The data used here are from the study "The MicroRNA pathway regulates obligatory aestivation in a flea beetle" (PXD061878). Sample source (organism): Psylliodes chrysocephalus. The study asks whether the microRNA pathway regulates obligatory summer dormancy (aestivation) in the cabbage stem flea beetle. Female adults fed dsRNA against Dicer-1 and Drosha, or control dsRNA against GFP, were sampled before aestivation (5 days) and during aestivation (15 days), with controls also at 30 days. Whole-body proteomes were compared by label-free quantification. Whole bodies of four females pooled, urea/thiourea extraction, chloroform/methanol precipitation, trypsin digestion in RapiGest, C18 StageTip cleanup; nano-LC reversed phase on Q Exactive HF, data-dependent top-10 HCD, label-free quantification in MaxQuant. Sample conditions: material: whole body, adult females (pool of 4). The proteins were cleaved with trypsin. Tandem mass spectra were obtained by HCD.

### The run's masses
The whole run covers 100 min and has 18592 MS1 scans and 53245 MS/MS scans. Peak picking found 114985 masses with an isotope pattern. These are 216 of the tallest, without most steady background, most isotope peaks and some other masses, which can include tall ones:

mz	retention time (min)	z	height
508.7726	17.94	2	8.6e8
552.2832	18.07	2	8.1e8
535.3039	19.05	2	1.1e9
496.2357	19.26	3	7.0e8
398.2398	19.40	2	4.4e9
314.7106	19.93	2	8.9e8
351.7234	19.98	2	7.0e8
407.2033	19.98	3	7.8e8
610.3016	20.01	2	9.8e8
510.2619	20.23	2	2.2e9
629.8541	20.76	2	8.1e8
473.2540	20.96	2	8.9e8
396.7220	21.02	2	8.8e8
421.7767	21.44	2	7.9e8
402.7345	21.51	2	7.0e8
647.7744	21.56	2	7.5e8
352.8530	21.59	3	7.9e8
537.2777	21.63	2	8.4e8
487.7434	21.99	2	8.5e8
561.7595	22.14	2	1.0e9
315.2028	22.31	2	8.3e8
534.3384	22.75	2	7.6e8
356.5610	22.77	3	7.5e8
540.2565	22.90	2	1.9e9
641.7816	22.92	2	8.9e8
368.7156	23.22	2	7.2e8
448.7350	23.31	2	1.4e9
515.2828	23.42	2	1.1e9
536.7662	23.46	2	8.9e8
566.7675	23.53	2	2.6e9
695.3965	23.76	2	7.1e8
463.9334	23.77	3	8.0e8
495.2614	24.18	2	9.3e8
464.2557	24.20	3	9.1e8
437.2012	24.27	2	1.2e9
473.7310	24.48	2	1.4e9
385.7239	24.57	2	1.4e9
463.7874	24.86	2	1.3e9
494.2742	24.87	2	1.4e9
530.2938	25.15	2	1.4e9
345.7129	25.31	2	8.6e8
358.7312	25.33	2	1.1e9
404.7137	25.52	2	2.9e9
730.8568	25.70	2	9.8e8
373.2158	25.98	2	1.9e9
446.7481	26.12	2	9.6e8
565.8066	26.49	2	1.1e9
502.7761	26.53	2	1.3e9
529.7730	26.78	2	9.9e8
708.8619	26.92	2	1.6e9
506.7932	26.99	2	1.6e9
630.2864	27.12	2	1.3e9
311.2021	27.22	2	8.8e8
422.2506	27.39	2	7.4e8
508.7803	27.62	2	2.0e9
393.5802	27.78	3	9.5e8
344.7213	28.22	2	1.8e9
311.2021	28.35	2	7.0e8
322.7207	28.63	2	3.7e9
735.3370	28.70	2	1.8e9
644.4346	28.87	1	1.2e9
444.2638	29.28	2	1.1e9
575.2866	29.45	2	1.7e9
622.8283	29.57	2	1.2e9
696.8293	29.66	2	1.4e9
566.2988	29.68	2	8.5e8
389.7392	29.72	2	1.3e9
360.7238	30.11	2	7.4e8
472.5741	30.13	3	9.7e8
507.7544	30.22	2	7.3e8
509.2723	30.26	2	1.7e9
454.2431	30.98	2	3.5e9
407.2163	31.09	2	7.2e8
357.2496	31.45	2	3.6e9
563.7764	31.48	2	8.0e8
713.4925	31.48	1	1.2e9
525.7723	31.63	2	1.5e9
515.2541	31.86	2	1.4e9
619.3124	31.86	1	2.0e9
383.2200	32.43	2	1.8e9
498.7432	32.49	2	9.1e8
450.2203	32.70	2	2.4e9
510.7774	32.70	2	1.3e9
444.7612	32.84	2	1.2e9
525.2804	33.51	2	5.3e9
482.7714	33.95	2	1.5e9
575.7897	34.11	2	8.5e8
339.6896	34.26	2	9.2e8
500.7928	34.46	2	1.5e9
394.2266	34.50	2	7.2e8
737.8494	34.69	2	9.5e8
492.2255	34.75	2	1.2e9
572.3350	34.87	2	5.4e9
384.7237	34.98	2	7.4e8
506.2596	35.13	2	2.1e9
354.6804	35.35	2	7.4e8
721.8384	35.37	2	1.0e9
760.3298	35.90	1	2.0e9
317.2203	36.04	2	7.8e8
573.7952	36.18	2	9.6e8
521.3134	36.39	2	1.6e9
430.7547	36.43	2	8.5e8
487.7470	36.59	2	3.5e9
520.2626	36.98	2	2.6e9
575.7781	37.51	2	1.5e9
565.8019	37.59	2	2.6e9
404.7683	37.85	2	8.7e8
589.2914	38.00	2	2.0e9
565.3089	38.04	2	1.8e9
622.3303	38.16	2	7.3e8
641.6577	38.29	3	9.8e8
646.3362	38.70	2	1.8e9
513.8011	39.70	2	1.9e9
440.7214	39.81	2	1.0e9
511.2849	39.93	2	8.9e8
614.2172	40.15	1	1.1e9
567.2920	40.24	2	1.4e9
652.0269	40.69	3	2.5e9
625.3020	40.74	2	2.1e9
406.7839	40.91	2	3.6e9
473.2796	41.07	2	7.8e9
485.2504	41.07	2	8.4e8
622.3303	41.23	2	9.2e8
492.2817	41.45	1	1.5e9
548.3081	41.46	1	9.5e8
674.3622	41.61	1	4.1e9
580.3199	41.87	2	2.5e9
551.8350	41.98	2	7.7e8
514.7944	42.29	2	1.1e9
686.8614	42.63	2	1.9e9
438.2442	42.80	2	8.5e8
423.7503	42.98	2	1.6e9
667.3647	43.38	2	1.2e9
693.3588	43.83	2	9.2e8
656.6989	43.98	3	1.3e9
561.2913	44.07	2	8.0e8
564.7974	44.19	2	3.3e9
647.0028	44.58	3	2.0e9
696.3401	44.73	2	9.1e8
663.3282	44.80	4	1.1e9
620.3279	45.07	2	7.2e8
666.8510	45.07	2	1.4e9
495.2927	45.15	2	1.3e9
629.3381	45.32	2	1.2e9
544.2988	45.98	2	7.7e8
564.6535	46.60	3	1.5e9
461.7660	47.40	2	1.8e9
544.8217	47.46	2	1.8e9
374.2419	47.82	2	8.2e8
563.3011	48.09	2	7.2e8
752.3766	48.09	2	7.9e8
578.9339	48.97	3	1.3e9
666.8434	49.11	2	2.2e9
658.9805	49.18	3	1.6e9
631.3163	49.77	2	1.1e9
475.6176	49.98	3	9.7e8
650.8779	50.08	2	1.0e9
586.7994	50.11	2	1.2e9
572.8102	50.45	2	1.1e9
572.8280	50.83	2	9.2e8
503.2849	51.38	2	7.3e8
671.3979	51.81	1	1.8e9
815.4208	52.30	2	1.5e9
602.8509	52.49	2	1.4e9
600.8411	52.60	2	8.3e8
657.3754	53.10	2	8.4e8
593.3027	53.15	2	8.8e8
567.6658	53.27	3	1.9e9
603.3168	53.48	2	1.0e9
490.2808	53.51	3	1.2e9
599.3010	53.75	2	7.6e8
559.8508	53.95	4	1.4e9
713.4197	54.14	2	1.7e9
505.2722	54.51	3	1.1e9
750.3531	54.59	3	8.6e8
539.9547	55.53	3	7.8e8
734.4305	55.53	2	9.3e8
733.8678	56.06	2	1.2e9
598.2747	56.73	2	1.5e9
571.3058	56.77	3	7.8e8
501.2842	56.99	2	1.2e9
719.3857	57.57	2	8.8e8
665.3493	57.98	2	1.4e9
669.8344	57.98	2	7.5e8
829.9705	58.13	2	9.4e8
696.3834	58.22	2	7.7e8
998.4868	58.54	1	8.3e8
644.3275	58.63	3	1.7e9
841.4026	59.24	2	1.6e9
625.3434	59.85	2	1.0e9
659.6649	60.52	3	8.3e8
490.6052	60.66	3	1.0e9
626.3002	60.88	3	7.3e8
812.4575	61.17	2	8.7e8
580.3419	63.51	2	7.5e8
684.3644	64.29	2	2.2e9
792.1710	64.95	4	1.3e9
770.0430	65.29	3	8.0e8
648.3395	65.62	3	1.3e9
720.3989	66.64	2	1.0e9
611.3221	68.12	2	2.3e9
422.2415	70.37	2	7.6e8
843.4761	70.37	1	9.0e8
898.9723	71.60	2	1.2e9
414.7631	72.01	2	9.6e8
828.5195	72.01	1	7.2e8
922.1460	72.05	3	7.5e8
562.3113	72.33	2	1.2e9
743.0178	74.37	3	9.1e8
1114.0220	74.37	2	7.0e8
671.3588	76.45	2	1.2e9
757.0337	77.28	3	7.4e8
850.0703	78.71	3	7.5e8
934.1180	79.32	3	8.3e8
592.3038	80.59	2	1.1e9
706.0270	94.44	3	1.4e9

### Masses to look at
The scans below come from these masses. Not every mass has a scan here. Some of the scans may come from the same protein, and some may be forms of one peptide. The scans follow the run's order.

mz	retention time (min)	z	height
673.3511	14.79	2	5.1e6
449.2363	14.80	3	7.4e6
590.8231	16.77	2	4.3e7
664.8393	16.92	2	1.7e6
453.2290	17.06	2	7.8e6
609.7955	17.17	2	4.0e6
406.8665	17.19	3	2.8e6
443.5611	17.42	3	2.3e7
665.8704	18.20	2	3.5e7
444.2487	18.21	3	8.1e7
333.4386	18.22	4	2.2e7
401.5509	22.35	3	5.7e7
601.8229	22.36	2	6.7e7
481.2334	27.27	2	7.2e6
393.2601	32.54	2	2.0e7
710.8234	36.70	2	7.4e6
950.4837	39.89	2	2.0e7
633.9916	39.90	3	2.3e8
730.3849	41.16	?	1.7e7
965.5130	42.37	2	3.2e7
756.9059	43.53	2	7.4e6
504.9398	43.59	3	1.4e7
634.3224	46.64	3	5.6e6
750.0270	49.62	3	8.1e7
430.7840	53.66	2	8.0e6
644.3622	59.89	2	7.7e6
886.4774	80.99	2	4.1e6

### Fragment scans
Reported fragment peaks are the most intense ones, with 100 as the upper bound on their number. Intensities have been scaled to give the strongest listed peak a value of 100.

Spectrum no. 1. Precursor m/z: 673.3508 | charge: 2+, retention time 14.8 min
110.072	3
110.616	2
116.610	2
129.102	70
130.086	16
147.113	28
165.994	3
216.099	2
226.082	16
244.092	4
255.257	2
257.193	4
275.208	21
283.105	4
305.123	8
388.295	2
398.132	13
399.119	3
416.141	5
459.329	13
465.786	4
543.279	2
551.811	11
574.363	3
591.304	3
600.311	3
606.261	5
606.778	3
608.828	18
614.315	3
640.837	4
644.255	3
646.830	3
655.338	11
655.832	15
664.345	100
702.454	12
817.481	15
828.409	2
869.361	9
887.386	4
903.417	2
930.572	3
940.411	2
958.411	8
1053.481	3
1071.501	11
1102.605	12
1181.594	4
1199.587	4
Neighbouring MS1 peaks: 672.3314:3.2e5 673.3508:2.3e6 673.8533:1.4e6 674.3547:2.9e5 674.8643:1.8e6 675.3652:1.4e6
Ions assigned: y1 +K 147.113; y2 +K 275.208; y3 +L 388.295; y4 +A 459.329; y5 +D 574.363; y6 +K 702.454; y7 +D 817.481; y8 +I 930.572; y8^2 465.786; y10 +GD 1102.605; y10^2 551.811; y11^2 +N 608.828; b2 +EN 244.092; b4 +GD 416.141; b6 +ID 644.255; b8 +KD 887.386; b9 +A 958.411; b10 +L 1071.501; b11 +K 1199.587; b11^2 600.311; y1-H2O 129.102; y1-NH3 130.086; b2-H2O 226.082; b3-H2O 283.105; b4-H2O 398.132; b4-NH3 399.119; b8-H2O 869.361; b9-H2O 940.411; b10-H2O 1053.481; b11-H2O 1181.594; b11-H2O^2 591.304; a2 216.099; prec-H2O^2 664.345
Likeliest peptide: ENGDIDKDALKK, confident, 99%
Source protein: Uncharacterized protein (PSYICH_LOCUS9930, A0A9P0CXQ2)

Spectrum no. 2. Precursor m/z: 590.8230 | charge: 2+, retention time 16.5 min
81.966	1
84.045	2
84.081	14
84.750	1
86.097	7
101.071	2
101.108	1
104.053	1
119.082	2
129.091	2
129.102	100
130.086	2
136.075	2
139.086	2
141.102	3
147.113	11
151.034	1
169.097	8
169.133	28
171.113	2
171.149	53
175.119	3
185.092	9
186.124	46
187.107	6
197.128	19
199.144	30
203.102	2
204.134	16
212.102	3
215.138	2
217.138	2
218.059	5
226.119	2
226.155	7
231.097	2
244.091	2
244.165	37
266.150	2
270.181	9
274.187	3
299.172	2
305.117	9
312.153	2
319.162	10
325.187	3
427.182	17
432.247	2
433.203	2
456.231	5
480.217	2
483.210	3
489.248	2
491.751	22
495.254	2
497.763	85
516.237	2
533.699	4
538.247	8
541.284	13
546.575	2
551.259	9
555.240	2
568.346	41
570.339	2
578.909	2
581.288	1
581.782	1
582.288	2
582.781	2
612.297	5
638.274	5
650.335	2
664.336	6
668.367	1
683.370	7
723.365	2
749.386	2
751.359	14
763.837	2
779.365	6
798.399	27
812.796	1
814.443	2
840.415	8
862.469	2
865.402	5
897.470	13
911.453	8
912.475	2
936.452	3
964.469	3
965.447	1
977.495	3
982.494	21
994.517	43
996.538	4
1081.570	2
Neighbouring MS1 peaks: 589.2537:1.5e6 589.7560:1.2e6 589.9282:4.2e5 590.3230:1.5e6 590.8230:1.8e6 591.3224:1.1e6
Ions assigned: y1 +K 147.113; y2 +P 244.165; y5 +PNL 568.346; y6 +D 683.370; y7 +D 798.399; y8 +V 897.470; y9 +P 994.517; y9^2 497.763; b2 +GK 186.124; b6 612.297; y1-H2O 129.102; y1-NH3 130.086; y2-H2O 226.155; y9-NH3 977.495; y9-NH3^2 489.248; b2-NH3 169.097; b3-NH3 266.150; int. PVD 312.153; int. PNL 325.187; int. PVDD 427.182; int. PVDDPN 638.274; immonium K-NH3 84.081; immonium L/I 86.097; immonium K 101.108
Likeliest peptide: GKPVDDPNLPK isolated at M+1, confident, 99%
Source protein: Uncharacterized protein (PSYICH_LOCUS9930, A0A9P0CXQ2)

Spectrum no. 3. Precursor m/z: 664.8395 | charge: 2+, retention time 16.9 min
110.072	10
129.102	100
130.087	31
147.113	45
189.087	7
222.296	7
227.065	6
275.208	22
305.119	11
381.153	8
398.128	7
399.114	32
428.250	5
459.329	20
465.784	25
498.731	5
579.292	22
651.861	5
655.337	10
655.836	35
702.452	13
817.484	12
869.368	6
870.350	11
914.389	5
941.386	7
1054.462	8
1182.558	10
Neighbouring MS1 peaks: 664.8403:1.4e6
Against scan 1, this peptide measures about 17.02 Da lighter. The peaks in common include that scan's y1, y2, y4, y6, y7 and y8^2. Moved by the same mass: that scan's b2 to 227.065, b4 to 399.114, b8 to 870.350, b9 to 941.386, b10 to 1054.462.
Ions assigned: y1 +K 147.113; y2 +K 275.208; y4 +AL 459.329; y6 +KD 702.452; y7 +D 817.484; y8^2 +I 465.784; b2 +EN[-17.0265] 227.065; b4 +GD 399.114; b8 870.350; b9 +A 941.386; b10 +L 1054.462; b11 +K 1182.558; y1-H2O 129.102; y1-NH3 130.087; prec-H2O^2 655.836; int. KDAL 428.250
Likeliest peptide: EN[-17.0265]GDIDKDALKK, leaning, 70% or something unlisted, doubtful, 30%
Source protein: Uncharacterized protein (PSYICH_LOCUS9930, A0A9P0CXQ2), if the peptide is right

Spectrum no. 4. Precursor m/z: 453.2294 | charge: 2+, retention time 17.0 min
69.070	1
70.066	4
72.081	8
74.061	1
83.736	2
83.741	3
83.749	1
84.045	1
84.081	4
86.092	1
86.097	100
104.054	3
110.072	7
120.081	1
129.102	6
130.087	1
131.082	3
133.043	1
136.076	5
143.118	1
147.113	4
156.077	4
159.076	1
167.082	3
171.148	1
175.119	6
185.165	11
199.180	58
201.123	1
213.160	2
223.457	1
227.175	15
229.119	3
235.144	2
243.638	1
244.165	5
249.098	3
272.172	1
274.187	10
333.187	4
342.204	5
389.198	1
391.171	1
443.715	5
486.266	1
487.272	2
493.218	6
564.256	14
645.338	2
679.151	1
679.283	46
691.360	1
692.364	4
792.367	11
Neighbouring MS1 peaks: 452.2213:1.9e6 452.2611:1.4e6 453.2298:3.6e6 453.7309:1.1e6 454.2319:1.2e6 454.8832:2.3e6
Ions assigned: y1 +R 175.119; y3 +GT 333.187; y4 +C[+57.0215] 493.218; y5 +A 564.256; y6 +D 679.283; y7 +L 792.367; b2 +IL 227.175; b3 +D 342.204; a2 199.180; int. GT-CO 131.082; int. GT 159.076; int. LD-CO 201.123; int. LD 229.119; immonium T 74.061; immonium L/I 86.097; immonium C(cam) 133.043
Likeliest peptide: ILDAC[+57.0215]GTR, confident, 99%
Source protein: Uncharacterized protein (PSYICH_LOCUS9930, A0A9P0CXQ2)

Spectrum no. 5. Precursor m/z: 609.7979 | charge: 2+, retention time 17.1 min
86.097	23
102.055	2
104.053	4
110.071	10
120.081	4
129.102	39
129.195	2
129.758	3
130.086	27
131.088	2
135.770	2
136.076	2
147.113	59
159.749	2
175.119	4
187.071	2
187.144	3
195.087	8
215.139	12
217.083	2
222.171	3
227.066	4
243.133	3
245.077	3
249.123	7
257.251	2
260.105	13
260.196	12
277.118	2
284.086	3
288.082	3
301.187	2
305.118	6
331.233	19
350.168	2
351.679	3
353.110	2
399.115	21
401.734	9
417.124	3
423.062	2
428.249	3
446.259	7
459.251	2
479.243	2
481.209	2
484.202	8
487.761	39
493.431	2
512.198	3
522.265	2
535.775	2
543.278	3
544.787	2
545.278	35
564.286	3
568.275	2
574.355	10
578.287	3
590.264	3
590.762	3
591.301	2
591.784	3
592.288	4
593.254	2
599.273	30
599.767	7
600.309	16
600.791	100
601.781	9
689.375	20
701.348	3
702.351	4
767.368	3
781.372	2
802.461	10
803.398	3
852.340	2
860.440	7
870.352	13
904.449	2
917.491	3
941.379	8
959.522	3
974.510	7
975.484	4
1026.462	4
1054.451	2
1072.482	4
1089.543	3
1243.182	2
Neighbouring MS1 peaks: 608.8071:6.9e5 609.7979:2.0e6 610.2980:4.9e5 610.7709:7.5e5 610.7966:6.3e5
Relative to scan 1, this peptide measures about 127.11 Da lighter. Shared peaks include that scan's y1. Shifted by that mass, divided by the ion's charge: scan 1's b11 to 1072.482 (b10 here), y11^2 to 545.278 (y10^2 here).
Ions assigned: y1 +K 147.113; y2 +L 260.196; y3 +A 331.233; y4 +D 446.259; y5 +K 574.355; y6 +D 689.375; y7 +I 802.461; y7^2 401.734; y8 +D 917.491; y8^2 459.251; y9 +G 974.510; y9^2 487.761; y10 +N[+0.9840] 1089.543; y10^2 545.278; b2 +EN[+0.9840] 245.077; b4 +GD 417.124; b10 1072.482; y1-H2O 129.102; y1-NH3 130.086; y4-H2O 428.249; y9-NH3^2 479.243; b2-H2O 227.066; b3-H2O 284.086; b4-H2O 399.115; b5-H2O 512.198; b8-H2O 870.352; b9-H2O 941.379; b10-H2O 1054.451; a1 102.055; a2 217.083; prec-H2O^2 600.791; int. DA 187.071; int. N[+0.9840]GD 288.082; immonium L/I 86.097; y1-NH3 M+1 131.088
Likeliest peptide: EN[+0.9840]GDIDKDALK, confident, 99%
Source protein: Uncharacterized protein (PSYICH_LOCUS9930, A0A9P0CXQ2)

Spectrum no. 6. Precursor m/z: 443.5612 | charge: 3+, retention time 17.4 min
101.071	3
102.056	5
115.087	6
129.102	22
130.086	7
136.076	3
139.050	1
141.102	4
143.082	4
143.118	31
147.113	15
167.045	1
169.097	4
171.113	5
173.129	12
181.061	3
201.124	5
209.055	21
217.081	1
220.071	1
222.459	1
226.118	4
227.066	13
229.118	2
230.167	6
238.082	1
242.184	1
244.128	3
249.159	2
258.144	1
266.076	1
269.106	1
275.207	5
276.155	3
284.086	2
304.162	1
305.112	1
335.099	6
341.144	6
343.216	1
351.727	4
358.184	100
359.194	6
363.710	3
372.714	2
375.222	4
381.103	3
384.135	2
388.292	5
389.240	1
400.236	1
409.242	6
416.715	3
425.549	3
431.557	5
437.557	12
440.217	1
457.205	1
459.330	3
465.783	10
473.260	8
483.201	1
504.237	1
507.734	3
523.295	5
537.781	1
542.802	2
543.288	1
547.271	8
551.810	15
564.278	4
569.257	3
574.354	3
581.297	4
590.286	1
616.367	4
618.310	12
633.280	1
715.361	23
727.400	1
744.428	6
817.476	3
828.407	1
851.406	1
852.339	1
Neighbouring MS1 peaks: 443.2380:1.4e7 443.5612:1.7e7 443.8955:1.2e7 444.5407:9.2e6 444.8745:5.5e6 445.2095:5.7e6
Relative to scan 1, the neutral mass is about 17.03 Da lighter. Recurring here: that scan's y1, y2, y3, y4, y5, y7, y8^2 and y10^2. Moved by the same mass: that scan's b2 to 227.066.
Ions assigned: y1 +K 147.113; y2 +K 275.207; y3 +L 388.292; y4 +A 459.330; y4^2 230.167; y5 +D 574.354; y6^2 +K 351.727; y7 +D 817.476; y7^2 409.242; y8^2 +I 465.783; y9^2 +D 523.295; y10^2 +G 551.810; b2 +EN[-17.0265] 227.066; b3 +G 284.086; y1-H2O 129.102; y1-NH3 130.086; y6-NH3^2 343.216; y7-H2O^2 400.236; y10-H2O^2 542.802; y10-NH3^2 543.288; b2-H2O 209.055; b3-H2O 266.076; b4-H2O 381.103; b8-H2O 852.339; a1 102.056; prec-H2O^3 437.557
Likeliest peptide: EN[-17.0265]GDIDKDALKK, leaning, 75% or something unlisted, doubtful, 25%
Source protein: Uncharacterized protein (PSYICH_LOCUS9930, A0A9P0CXQ2), if the peptide is right

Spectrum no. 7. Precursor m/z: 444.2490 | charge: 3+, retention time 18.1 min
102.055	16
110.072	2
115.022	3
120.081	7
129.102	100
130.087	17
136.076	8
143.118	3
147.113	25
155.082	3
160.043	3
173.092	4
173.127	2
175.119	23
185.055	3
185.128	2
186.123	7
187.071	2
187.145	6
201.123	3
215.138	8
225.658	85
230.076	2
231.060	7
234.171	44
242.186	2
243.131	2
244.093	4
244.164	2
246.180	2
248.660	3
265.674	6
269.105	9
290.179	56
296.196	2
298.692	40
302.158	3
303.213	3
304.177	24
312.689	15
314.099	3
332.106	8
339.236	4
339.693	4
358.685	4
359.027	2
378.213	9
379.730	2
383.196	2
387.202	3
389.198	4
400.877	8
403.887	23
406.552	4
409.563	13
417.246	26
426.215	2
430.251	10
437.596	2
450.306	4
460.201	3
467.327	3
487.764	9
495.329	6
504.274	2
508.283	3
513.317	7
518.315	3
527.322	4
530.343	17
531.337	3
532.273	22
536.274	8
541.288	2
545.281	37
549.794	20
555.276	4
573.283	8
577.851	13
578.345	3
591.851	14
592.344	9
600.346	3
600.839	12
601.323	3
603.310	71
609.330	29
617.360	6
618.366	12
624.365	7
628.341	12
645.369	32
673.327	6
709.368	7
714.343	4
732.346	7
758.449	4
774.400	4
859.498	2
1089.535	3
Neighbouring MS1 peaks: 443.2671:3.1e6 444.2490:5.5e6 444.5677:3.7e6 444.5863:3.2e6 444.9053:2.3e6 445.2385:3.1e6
Ions assigned: y1 +K 147.113; y2 +R 303.213; y4 +NL 530.343; y4^2 265.674; y5 +D 645.369; y6 +L 758.449; y6^2 379.730; y7 +T 859.498; y7^2 430.251; y8^2 +D 487.764; y9 +D 1089.535; y9^2 545.281; y10^2 +K 609.330; y10^3 406.552; b2 +LK 242.186; b5 +DDT 573.283; y1-H2O 129.102; y1-NH3 130.087; y4-NH3 513.317; y5-NH3 628.341; y9-H2O^2 536.274; b5-H2O 555.276; int. DDT-H2O 314.099; int. DDT 332.106; int. KDDT 460.201
Likeliest peptide: LKDDTLDNLRK, confident, 99%
Source protein: Uncharacterized protein (PSYICH_LOCUS9930, A0A9P0CXQ2)

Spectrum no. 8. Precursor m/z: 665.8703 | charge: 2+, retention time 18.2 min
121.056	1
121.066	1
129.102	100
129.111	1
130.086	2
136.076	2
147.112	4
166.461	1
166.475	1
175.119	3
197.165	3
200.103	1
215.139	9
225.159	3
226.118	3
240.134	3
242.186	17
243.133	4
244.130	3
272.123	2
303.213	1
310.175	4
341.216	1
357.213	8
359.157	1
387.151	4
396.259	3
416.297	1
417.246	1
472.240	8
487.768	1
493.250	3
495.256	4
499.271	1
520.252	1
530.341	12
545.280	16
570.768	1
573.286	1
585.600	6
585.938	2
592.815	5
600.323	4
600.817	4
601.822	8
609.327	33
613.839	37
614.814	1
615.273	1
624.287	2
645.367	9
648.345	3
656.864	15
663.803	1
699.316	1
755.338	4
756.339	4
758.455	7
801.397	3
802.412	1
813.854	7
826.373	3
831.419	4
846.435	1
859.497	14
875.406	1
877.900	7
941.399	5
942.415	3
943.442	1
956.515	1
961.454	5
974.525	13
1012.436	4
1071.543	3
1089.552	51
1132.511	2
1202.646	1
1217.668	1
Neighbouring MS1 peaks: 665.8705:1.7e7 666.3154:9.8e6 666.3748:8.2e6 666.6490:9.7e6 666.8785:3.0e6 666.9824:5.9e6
The same neutral mass as scan 7, at another charge and at about the same time. Recurring here: that scan's y4, y5, y6, y7, y8^2, y9, y9^2 and y10^2.
Ions assigned: y1 +K 147.112; y2 +R 303.213; y3 +L 416.297; y4 +N 530.341; y5 +D 645.367; y6 +L 758.455; y7 +T 859.497; y8 +D 974.525; y8^2 487.768; y9 +D 1089.552; y9^2 545.280; y10^2 +K 609.327; b2 +LK 242.186; b3 +D 357.213; b4 +D 472.240; b5 +T 573.286; b7 +LD 801.397; b10^2 +NLR 592.815; y1-H2O 129.102; y1-NH3 130.086; y8-H2O 956.515; y9-H2O 1071.543; y10-H2O^2 600.323; y10-NH3^2 600.817; b2-NH3 225.159; prec-H2O^2 656.864; int. TL 215.139; int. KD 244.130; int. KDD 359.157
Likeliest peptide: LKDDTLDNLRK, confident, 99%
Source protein: Uncharacterized protein (PSYICH_LOCUS9930, A0A9P0CXQ2)

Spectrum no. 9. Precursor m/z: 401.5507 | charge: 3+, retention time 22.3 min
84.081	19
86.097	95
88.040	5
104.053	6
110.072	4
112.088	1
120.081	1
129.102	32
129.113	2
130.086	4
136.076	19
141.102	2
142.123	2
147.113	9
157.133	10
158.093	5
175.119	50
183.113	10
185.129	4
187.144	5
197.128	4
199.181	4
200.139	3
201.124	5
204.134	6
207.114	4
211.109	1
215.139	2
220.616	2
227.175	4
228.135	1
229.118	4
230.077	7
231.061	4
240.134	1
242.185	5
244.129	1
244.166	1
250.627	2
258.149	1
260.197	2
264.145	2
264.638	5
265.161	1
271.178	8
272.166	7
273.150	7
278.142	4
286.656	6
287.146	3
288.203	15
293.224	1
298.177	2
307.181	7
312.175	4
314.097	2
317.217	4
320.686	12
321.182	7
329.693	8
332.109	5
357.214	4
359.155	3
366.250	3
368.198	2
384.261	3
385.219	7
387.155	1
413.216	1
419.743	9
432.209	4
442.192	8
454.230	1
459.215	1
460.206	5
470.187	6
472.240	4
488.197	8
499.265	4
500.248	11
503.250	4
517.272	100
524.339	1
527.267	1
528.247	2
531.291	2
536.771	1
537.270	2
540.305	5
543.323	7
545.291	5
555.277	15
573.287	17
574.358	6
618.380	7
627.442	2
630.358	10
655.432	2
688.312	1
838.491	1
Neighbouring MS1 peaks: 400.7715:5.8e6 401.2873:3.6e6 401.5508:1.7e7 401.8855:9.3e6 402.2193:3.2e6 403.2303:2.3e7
Relative to scan 7, the neutral mass is about 128.09 Da lighter. The peaks in common include scan 7's b2 and b5. Moved by the same mass: that scan's y2 to 175.119 (y1 here), y5 to 517.272 (y4 here), y6 to 630.358 (y5 here).
Ions assigned: y1 +R 175.119; y2 +L 288.203; y4 +DN 517.272; y5 +L 630.358; b2 +LK 242.185; b3 +D 357.214; b4 +D 472.240; b5 +T 573.287; b5^2 287.146; y1-NH3 158.093; y2-NH3 271.178; y3-NH3 385.219; y4-H2O 499.265; y4-NH3 500.248; y4-NH3^2 250.627; y9-NH3^2 536.771; b4-H2O 454.230; b5-H2O 555.277; b5-H2O^2 278.142; a5 545.291; int. TL-CO 187.144; int. TL-H2O 197.128; int. NL-CO 200.139; int. LD-CO 201.124; int. TL 215.139; int. NL 228.135; int. LD 229.118; int. DN 230.077; int. DD 231.061; int. KD 244.129; int. DDT-H2O 314.097; int. DDT 332.109; int. KDD 359.155; int. KDDT 460.206; immonium K-NH3 84.081; immonium L/I 86.097; immonium D 88.040; immonium R-NH3 112.088; immonium R 129.113
Likeliest peptide: LKDDTLDNLR, confident, 98%
Source protein: Uncharacterized protein (PSYICH_LOCUS9930, A0A9P0CXQ2)

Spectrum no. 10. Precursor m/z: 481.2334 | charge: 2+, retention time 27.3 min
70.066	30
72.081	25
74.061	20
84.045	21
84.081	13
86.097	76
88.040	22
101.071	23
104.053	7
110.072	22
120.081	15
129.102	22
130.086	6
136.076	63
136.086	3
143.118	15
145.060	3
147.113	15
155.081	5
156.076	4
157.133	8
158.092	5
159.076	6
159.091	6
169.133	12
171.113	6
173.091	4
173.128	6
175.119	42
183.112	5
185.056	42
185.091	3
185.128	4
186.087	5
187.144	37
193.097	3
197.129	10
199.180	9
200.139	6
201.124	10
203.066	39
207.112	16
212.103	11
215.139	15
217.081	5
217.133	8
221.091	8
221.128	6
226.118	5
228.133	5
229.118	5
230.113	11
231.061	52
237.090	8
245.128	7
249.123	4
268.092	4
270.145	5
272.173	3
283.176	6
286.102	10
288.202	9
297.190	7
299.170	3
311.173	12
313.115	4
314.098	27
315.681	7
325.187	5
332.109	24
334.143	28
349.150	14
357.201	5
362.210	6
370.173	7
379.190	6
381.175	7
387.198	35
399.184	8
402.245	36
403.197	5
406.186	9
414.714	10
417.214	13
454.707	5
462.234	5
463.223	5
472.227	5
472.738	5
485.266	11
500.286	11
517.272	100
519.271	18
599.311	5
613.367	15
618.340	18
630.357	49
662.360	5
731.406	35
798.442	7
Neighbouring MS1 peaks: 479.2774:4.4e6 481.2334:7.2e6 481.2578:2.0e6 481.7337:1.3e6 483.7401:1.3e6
Relative to scan 9, the neutral mass is about 241.18 Da lighter. Shared peaks include that scan's y1, y2, y4 and y5. Shifted by that mass: scan 9's b4 to 231.061 (b2 here), b5 to 332.109 (b3 here).
Ions assigned: y1 +R 175.119; y2 +L 288.202; y3 +N 402.245; y4 +D 517.272; y5 +L 630.357; y5^2 315.681; y6 +T 731.406; b2 +DD 231.061; b3 +T 332.109; y1-NH3 158.092; y6-H2O^2 357.201; y7-H2O^2 414.714; b3-H2O 314.098; a1 88.040; a2 203.066; prec-H2O^2 472.227; immonium T 74.061; immonium L/I 86.097
Likeliest peptide: DDTLDNLR, confident, 99%
Source protein: Uncharacterized protein (PSYICH_LOCUS9930, A0A9P0CXQ2)

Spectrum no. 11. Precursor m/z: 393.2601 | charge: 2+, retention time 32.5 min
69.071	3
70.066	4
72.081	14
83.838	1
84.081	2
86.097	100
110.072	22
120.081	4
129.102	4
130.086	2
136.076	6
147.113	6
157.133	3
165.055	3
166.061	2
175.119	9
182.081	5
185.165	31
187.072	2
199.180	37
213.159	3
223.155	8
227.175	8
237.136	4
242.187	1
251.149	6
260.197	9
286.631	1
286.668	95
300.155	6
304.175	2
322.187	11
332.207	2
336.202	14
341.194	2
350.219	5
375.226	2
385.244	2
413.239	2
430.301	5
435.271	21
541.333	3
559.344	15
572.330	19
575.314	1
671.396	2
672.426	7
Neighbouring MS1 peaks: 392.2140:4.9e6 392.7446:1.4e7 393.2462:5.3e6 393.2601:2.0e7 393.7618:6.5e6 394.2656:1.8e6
Ions assigned: y1 +K 147.113; y2 +L 260.197; y4 +GI 430.301; y5 +E 559.344; y6 +I 672.426; b2 +II 227.175; b4 +EG 413.239; y1-H2O 129.102; y1-NH3 130.086; y2-H2O 242.187; y5-H2O 541.333; a2 199.180; a4 385.244; int. IEG 300.155; immonium K-NH3 84.081; immonium L/I 86.097
Likeliest peptide: IIEGILK, tentative, 45% or LIEGILK, tentative, 45% or LIEGLIK, doubtful, 5%
Source protein: ENTH domain-containing protein (PSYICH_LOCUS14337, A0A9P0D4Z6)

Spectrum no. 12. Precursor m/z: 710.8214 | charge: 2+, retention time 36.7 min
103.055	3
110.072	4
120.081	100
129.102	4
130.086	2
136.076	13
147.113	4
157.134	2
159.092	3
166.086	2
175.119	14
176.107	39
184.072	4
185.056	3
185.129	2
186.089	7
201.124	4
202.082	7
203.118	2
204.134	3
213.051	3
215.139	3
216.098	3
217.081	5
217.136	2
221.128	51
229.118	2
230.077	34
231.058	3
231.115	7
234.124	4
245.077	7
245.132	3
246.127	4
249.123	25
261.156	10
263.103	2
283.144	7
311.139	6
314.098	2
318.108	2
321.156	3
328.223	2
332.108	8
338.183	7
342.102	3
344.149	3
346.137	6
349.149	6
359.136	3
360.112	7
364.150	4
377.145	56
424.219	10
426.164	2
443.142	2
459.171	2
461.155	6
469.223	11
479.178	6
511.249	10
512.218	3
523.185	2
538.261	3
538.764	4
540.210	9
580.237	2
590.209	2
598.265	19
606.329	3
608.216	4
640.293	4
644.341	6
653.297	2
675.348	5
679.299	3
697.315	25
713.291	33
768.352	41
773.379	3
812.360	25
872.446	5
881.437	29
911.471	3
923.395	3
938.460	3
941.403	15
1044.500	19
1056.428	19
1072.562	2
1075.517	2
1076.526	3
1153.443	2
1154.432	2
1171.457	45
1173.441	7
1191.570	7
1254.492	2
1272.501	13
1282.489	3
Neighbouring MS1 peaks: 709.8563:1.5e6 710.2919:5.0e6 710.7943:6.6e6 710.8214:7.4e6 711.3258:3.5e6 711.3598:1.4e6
Ions assigned: y1 +K 147.113; y2 +G 204.134; y3 +G 261.156; y4 +Y 424.219; y5 +S 511.249; y6 +E 640.293; y7 +G 697.315; y10 +FVT 1044.500; y11 +F 1191.570; b2 +ND 230.077; b3 +F 377.145; y1-H2O 129.102; y1-NH3 130.086; y7-H2O 679.299; b2-NH3 213.051; b3-H2O 359.136; a2 202.082; a3 349.149; immonium F 120.081; immonium Y 136.076
Likeliest peptide: NDFFVTGESYGGK, confident, 99%
Source protein: Carboxypeptidase (PSYICH_LOCUS1623, A0A9P0G8G1)

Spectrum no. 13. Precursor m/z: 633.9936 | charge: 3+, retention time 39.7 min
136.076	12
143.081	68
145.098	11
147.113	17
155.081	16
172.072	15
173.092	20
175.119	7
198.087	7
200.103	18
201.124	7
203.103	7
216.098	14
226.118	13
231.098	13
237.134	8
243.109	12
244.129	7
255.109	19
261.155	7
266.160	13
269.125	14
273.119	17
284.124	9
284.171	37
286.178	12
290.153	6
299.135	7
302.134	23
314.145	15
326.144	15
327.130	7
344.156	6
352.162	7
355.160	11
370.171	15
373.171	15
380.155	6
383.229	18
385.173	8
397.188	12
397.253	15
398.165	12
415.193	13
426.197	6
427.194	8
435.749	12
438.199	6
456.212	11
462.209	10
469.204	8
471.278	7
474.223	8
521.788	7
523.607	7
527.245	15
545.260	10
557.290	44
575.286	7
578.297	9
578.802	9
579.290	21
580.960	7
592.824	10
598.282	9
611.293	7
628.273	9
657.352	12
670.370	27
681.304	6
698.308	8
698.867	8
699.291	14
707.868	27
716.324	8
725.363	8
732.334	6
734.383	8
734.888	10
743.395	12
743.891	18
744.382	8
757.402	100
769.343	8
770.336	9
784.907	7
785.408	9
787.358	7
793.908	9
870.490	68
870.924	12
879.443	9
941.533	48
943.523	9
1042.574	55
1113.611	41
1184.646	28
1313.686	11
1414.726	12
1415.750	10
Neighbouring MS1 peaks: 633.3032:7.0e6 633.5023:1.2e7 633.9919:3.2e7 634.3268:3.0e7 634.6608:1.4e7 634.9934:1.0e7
Ions assigned: y1 +K 147.113; y2 +H 284.171; y3 +L 397.253; y4 +C[+57.0215] 557.290; y5 +I 670.370; y6 +S 757.402; y7 +L 870.490; y7^2 435.749; y8 +A 941.533; y9 +T 1042.574; y9^2 521.788; y10 +A 1113.611; y11 +A 1184.646; y11^2 592.824; y12 +E 1313.686; y12^2 657.352; y13 +T 1414.726; y13^2 707.868; y14^2 +A 743.395; y15^2 +T 793.908; y17^2 +GN 879.443; b2 +AA 143.081; b3 +G 200.103; b4 +N 314.145; b5 +T 415.193; b8 +ATE 716.324; b9 +A 787.358; y2-H2O 266.160; y13-H2O^2 698.867; y14-H2O^2 734.383; y14-NH3^2 734.888; y15-H2O^2 784.907; y15-NH3^2 785.408; y17-NH3^2 870.924; b5-H2O 397.188; b5-NH3 398.165; b6-NH3 469.204; b8-H2O 698.308; b8-NH3 699.291; b9-H2O 769.343; b9-NH3 770.336; int. TA-CO 145.098; int. TA-H2O 155.081; int. GN 172.072; int. TA 173.092; int. NT-H2O 198.087; int. LS 201.124; int. TE-CO 203.103; int. NT 216.098; int. AAT-H2O 226.118; int. TE 231.098; int. AGN 243.109; int. AAT 244.129; int. GNT-H2O 255.109; int. GNT 273.119; int. ATE-H2O 284.124; int. TAL 286.178; int. ATE 302.134; int. AGNT 344.156; int. ATEA 373.171; y14^2 M+1 743.891
Likeliest peptide: AAGNTATEAATALSIC[+57.0215]LHK, confident, 99%
Source protein: Uncharacterized protein (PSYICH_LOCUS9930, A0A9P0CXQ2)

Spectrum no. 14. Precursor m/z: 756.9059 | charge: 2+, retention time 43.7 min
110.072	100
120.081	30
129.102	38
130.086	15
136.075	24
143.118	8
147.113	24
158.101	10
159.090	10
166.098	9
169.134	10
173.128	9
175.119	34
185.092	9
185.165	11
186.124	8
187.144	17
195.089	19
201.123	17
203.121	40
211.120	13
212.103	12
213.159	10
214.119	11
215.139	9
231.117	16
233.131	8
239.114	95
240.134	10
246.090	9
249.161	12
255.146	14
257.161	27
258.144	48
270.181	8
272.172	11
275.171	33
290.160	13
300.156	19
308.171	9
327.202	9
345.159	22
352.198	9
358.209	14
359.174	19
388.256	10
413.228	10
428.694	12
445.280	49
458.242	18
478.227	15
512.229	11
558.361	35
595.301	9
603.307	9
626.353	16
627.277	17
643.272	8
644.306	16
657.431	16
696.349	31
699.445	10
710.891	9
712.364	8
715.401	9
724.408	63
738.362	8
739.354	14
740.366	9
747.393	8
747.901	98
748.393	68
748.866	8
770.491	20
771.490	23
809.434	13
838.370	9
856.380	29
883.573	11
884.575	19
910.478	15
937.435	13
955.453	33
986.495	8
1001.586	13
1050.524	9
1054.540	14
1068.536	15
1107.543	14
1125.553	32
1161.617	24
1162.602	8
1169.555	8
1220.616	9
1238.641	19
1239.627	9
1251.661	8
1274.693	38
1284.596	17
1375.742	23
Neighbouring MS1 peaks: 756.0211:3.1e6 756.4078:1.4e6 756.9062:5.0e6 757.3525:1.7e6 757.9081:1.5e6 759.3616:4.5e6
Ions assigned: y1 +K 147.113; y2 +Q 275.171; y3 +I 388.256; y4 +G 445.280; y5 +L 558.361; y6 +V 657.431; y9 +MNV 1001.586; y10 +C[+57.0215] 1161.617; y11 +L 1274.693; y12 +T 1375.742; b2 +HT 239.114; b3 +L 352.198; b4 +C[+57.0215] 512.229; b5 +M 643.272; b7 +NV 856.380; b7^2 428.694; b8 +V 955.453; b8^2 478.227; b9 +L 1068.536; b10 +G 1125.553; b11 +I 1238.641; y1-H2O 129.102; y1-NH3 130.086; y2-H2O 257.161; y2-NH3 258.144; b7-H2O 838.370; b8-H2O 937.435; b9-H2O 1050.524; b10-H2O 1107.543; b11-H2O 1220.616; a2 211.120; prec-H2O^2 747.901; prec-NH3^2 748.393; int. VL-CO 185.165; int. NV-CO 186.124; int. TL-CO 187.144; int. VL 213.159; int. NV 214.119; int. TL 215.139; int. MN 246.090; int. VLG 270.181; int. MNV 345.159; immonium H 110.072
Likeliest peptide: HTLC[+57.0215]MNVVLGIQK, confident, 99%
Source protein: Uncharacterized protein (PSYICH_LOCUS9930, A0A9P0CXQ2)

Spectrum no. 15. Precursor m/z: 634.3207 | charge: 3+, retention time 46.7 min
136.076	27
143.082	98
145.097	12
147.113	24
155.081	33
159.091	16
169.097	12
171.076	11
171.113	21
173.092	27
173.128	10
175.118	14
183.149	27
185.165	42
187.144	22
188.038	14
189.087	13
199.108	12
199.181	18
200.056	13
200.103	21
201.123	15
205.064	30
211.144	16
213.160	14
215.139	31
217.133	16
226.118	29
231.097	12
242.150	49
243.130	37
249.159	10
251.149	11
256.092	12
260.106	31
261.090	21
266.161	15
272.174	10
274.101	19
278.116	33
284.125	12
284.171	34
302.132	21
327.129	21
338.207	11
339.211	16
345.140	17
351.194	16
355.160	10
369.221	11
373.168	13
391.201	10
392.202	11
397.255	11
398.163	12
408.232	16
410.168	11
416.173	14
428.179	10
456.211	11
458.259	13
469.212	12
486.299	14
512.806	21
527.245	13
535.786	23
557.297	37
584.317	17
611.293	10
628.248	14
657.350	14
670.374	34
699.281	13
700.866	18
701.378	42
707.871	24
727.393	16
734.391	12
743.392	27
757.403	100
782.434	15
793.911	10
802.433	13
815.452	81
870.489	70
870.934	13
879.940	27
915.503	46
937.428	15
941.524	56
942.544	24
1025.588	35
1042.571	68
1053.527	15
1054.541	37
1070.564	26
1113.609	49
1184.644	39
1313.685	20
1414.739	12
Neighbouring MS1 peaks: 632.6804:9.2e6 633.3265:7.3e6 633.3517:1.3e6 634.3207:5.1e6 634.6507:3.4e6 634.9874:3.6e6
Against scan 13, this peptide measures about 0.98 Da heavier. The peaks in common include that scan's y10, y11, y12, y12^2, y13, y13^2, y14^2 and y15^2. Shifted by that mass, divided by the ion's charge: that scan's b5 to 416.173, y17^2 to 879.940.
Ions assigned: y1 +K 147.113; y2 +H 284.171; y3 +L 397.255; y5 +IC[+57.0215] 670.374; y6 +S 757.403; y7 +L 870.489; y8 +A 941.524; y9 +T 1042.571; y10 +A 1113.609; y11 +A 1184.644; y12 +E 1313.685; y12^2 657.350; y13 +T 1414.739; y13^2 707.871; y14^2 +A 743.392; y15^2 +T 793.911; y17^2 +GN[+0.9840] 879.940; b2 +AA 143.082; b3 +G 200.103; b5 +N[+0.9840]T 416.173; y2-H2O 266.161; y11-NH3^2 584.317; y14-H2O^2 734.391; y17-H2O^2 870.934; b5-H2O 398.163; int. GN[+0.9840]T-H2O 256.092; int. GN[+0.9840]T 274.101; int. AGN[+0.9840]T 345.140
Likeliest peptide: AAGN[+0.9840]TATEAATALSIC[+57.0215]LHK, confident, 98%
Source protein: Uncharacterized protein (PSYICH_LOCUS9930, A0A9P0CXQ2)

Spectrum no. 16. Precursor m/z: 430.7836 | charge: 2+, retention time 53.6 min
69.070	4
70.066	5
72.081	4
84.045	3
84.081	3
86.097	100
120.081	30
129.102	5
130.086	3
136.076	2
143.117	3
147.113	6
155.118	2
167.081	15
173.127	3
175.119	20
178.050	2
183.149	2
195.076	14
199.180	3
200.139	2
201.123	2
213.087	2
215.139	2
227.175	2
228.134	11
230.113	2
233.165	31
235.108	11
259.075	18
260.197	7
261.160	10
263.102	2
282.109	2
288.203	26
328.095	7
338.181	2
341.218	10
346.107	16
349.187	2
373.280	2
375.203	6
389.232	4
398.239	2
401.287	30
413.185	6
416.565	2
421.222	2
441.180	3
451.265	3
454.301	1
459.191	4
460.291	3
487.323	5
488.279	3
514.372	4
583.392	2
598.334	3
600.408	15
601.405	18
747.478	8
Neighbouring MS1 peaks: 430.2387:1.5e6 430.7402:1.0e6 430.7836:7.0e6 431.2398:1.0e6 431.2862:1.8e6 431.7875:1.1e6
Ions assigned: y1 +K 147.113; y2 +L 260.197; y3 +I 373.280; y4 +N 487.323; y5 +L 600.408; y6 +F 747.478; b2 +IF 261.160; y1-H2O 129.102; y1-NH3 130.086; a2 233.165; int. IL-CO 199.180; int. LN-CO 200.139; int. IL 227.175; int. LN 228.134; int. LNI 341.218; int. FLN 375.203; int. LNIL 454.301; immonium K-NH3 84.081; immonium L/I 86.097; immonium F 120.081
Likeliest peptide: IFLNILK, fairly confident, 90%

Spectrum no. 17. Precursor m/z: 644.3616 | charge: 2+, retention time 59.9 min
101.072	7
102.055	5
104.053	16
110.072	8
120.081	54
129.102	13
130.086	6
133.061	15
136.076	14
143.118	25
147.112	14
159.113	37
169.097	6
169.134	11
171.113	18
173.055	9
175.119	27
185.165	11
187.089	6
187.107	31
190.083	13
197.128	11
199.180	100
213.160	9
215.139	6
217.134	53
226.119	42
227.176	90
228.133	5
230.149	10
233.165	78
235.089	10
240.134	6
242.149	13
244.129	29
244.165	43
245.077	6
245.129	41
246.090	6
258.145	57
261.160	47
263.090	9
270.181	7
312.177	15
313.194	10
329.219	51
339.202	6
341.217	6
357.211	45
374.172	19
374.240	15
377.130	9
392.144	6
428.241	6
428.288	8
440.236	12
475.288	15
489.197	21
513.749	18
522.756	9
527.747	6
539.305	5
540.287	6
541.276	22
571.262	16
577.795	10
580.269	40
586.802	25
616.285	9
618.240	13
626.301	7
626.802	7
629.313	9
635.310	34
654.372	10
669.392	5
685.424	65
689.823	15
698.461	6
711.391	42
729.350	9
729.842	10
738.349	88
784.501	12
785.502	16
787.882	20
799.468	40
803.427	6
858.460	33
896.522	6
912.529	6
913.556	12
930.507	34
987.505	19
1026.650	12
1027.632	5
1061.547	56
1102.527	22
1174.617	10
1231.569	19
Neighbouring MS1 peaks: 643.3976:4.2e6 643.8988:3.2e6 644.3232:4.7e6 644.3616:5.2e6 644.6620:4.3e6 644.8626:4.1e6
Ions assigned: y1 +K 147.112; y3 +NL 374.240; y4 +T 475.288; y6 +PL 685.424; y7 +N 799.468; y8 +M 930.507; y9 +M 1061.547; b2 +IL 227.176; y1-H2O 129.102; y1-NH3 130.086; y3-NH3 357.211; a2 199.180; int. MMN 377.130; immonium M 104.053
Likeliest peptide: ILMMNPLTNLK, fairly confident, 95%
Source protein: Carboxypeptidase (PSYICH_LOCUS1623, A0A9P0G8G1)

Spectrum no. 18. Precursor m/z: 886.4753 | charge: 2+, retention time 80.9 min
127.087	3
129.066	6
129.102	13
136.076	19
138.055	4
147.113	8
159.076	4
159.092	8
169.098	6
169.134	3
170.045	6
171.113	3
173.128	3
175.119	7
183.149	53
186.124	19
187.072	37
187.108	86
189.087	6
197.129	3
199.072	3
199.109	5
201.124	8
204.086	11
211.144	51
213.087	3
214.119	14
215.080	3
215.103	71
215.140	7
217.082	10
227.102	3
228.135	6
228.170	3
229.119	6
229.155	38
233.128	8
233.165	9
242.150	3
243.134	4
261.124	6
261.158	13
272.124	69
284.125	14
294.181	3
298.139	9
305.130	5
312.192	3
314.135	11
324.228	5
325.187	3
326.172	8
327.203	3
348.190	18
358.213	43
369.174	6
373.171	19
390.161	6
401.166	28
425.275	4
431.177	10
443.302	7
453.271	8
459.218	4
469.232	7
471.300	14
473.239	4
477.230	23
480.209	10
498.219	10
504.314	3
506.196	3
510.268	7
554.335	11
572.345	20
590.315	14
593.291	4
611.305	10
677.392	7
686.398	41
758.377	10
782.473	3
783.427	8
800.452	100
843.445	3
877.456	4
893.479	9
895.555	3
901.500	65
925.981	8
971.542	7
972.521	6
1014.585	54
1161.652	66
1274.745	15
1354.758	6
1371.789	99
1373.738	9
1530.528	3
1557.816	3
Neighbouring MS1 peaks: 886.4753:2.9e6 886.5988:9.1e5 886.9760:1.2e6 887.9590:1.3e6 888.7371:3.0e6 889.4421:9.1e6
Ions assigned: y1 +K 147.113; y2 +N 261.158; y3 +S 348.190; y4 +E 477.230; y5 +I 590.315; y7 +PL 800.452; y8 +T 901.500; y9 +L 1014.585; y10 +F 1161.652; y11 +L 1274.745; y12 +P 1371.789; y12^2 686.398; b2 +DV 215.103; b3 +G 272.124; b4 +E 401.166; b5 +P 498.219; b6 +L 611.305; b7 +F 758.377; y1-H2O 129.102; y4-H2O 459.218; y7-NH3 783.427; y12-NH3 1354.758; y12-H2O^2 677.392; b5-H2O 480.209; b6-H2O 593.291; a2 187.108; a4 373.171; int. GE-CO 159.076; int. TP-CO 171.113; int. PL-CO 183.149; int. GE 187.072; int. ES-CO 189.087; int. LT-H2O 197.129; int. ES-H2O 199.072; int. TP 199.109; int. PL 211.144; int. LT 215.140; int. ES 217.082; int. EP 227.102; int. IE 243.134; int. GEP 284.125; int. LTP-H2O 294.181; int. LTP 312.192; int. PLI 324.228; int. PLF 358.213; int. LTPL 425.275; int. PLIE 453.271; int. PLFL 471.300; int. PLFLT 572.345
Likeliest peptide: DVGEPLFLTPLIESNK, confident, 99%
Source protein: Carboxypeptidase (PSYICH_LOCUS1623, A0A9P0G8G1)

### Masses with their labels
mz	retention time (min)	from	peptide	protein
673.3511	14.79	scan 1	ENGDIDKDALKK	Uncharacterized protein (A0A9P0CXQ2)
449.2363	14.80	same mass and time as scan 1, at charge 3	ENGDIDKDALKK	Uncharacterized protein (A0A9P0CXQ2)
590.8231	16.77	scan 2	GKPVDDPNLPK isolated at M+1	Uncharacterized protein (A0A9P0CXQ2)
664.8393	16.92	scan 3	EN[-17.0265]GDIDKDALKK (uncertain)	Uncharacterized protein (A0A9P0CXQ2), if the peptide is right
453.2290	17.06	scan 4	ILDAC[+57.0215]GTR	Uncharacterized protein (A0A9P0CXQ2)
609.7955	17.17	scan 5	EN[+0.9840]GDIDKDALK	Uncharacterized protein (A0A9P0CXQ2)
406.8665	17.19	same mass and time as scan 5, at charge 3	EN[+0.9840]GDIDKDALK	Uncharacterized protein (A0A9P0CXQ2)
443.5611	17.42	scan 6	EN[-17.0265]GDIDKDALKK (uncertain)	Uncharacterized protein (A0A9P0CXQ2), if the peptide is right
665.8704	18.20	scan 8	LKDDTLDNLRK	Uncharacterized protein (A0A9P0CXQ2)
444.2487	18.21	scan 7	LKDDTLDNLRK	Uncharacterized protein (A0A9P0CXQ2)
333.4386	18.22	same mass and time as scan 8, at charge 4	LKDDTLDNLRK	Uncharacterized protein (A0A9P0CXQ2)
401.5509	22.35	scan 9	LKDDTLDNLR	Uncharacterized protein (A0A9P0CXQ2)
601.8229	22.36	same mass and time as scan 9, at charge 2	LKDDTLDNLR	Uncharacterized protein (A0A9P0CXQ2)
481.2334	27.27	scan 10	DDTLDNLR	Uncharacterized protein (A0A9P0CXQ2)
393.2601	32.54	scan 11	IIEGILK (I or L uncertain)	ENTH domain-containing protein (A0A9P0D4Z6)
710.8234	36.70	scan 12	NDFFVTGESYGGK	Carboxypeptidase (A0A9P0G8G1)
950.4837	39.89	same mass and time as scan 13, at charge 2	AAGNTATEAATALSIC[+57.0215]LHK	Uncharacterized protein (A0A9P0CXQ2)
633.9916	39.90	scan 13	AAGNTATEAATALSIC[+57.0215]LHK	Uncharacterized protein (A0A9P0CXQ2)
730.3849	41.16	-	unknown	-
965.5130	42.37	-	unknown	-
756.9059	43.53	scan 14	HTLC[+57.0215]MNVVLGIQK	Uncharacterized protein (A0A9P0CXQ2)
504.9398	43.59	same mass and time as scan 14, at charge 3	HTLC[+57.0215]MNVVLGIQK	Uncharacterized protein (A0A9P0CXQ2)
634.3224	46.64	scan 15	AAGN[+0.9840]TATEAATALSIC[+57.0215]LHK	Uncharacterized protein (A0A9P0CXQ2)
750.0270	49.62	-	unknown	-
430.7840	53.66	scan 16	IFLNILK	-
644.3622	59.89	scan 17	ILMMNPLTNLK	Carboxypeptidase (A0A9P0G8G1)
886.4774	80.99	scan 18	DVGEPLFLTPLIESNK	Carboxypeptidase (A0A9P0G8G1)

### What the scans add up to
- Scans 1, 2, 4, 5, 7, 8, 9, 10, 13, 14 and 15: 9 peptides of Uncharacterized protein (PSYICH_LOCUS9930, A0A9P0CXQ2). These scans cover residues 39-85 and 100-126 of its 145 residues. Scans 3 and 6 may belong here too.
- Scans 12, 17 and 18: 3 peptides of Carboxypeptidase (PSYICH_LOCUS1623, A0A9P0G8G1). These scans cover residues 38-53, 194-206 and 215-225 of its 468 residues.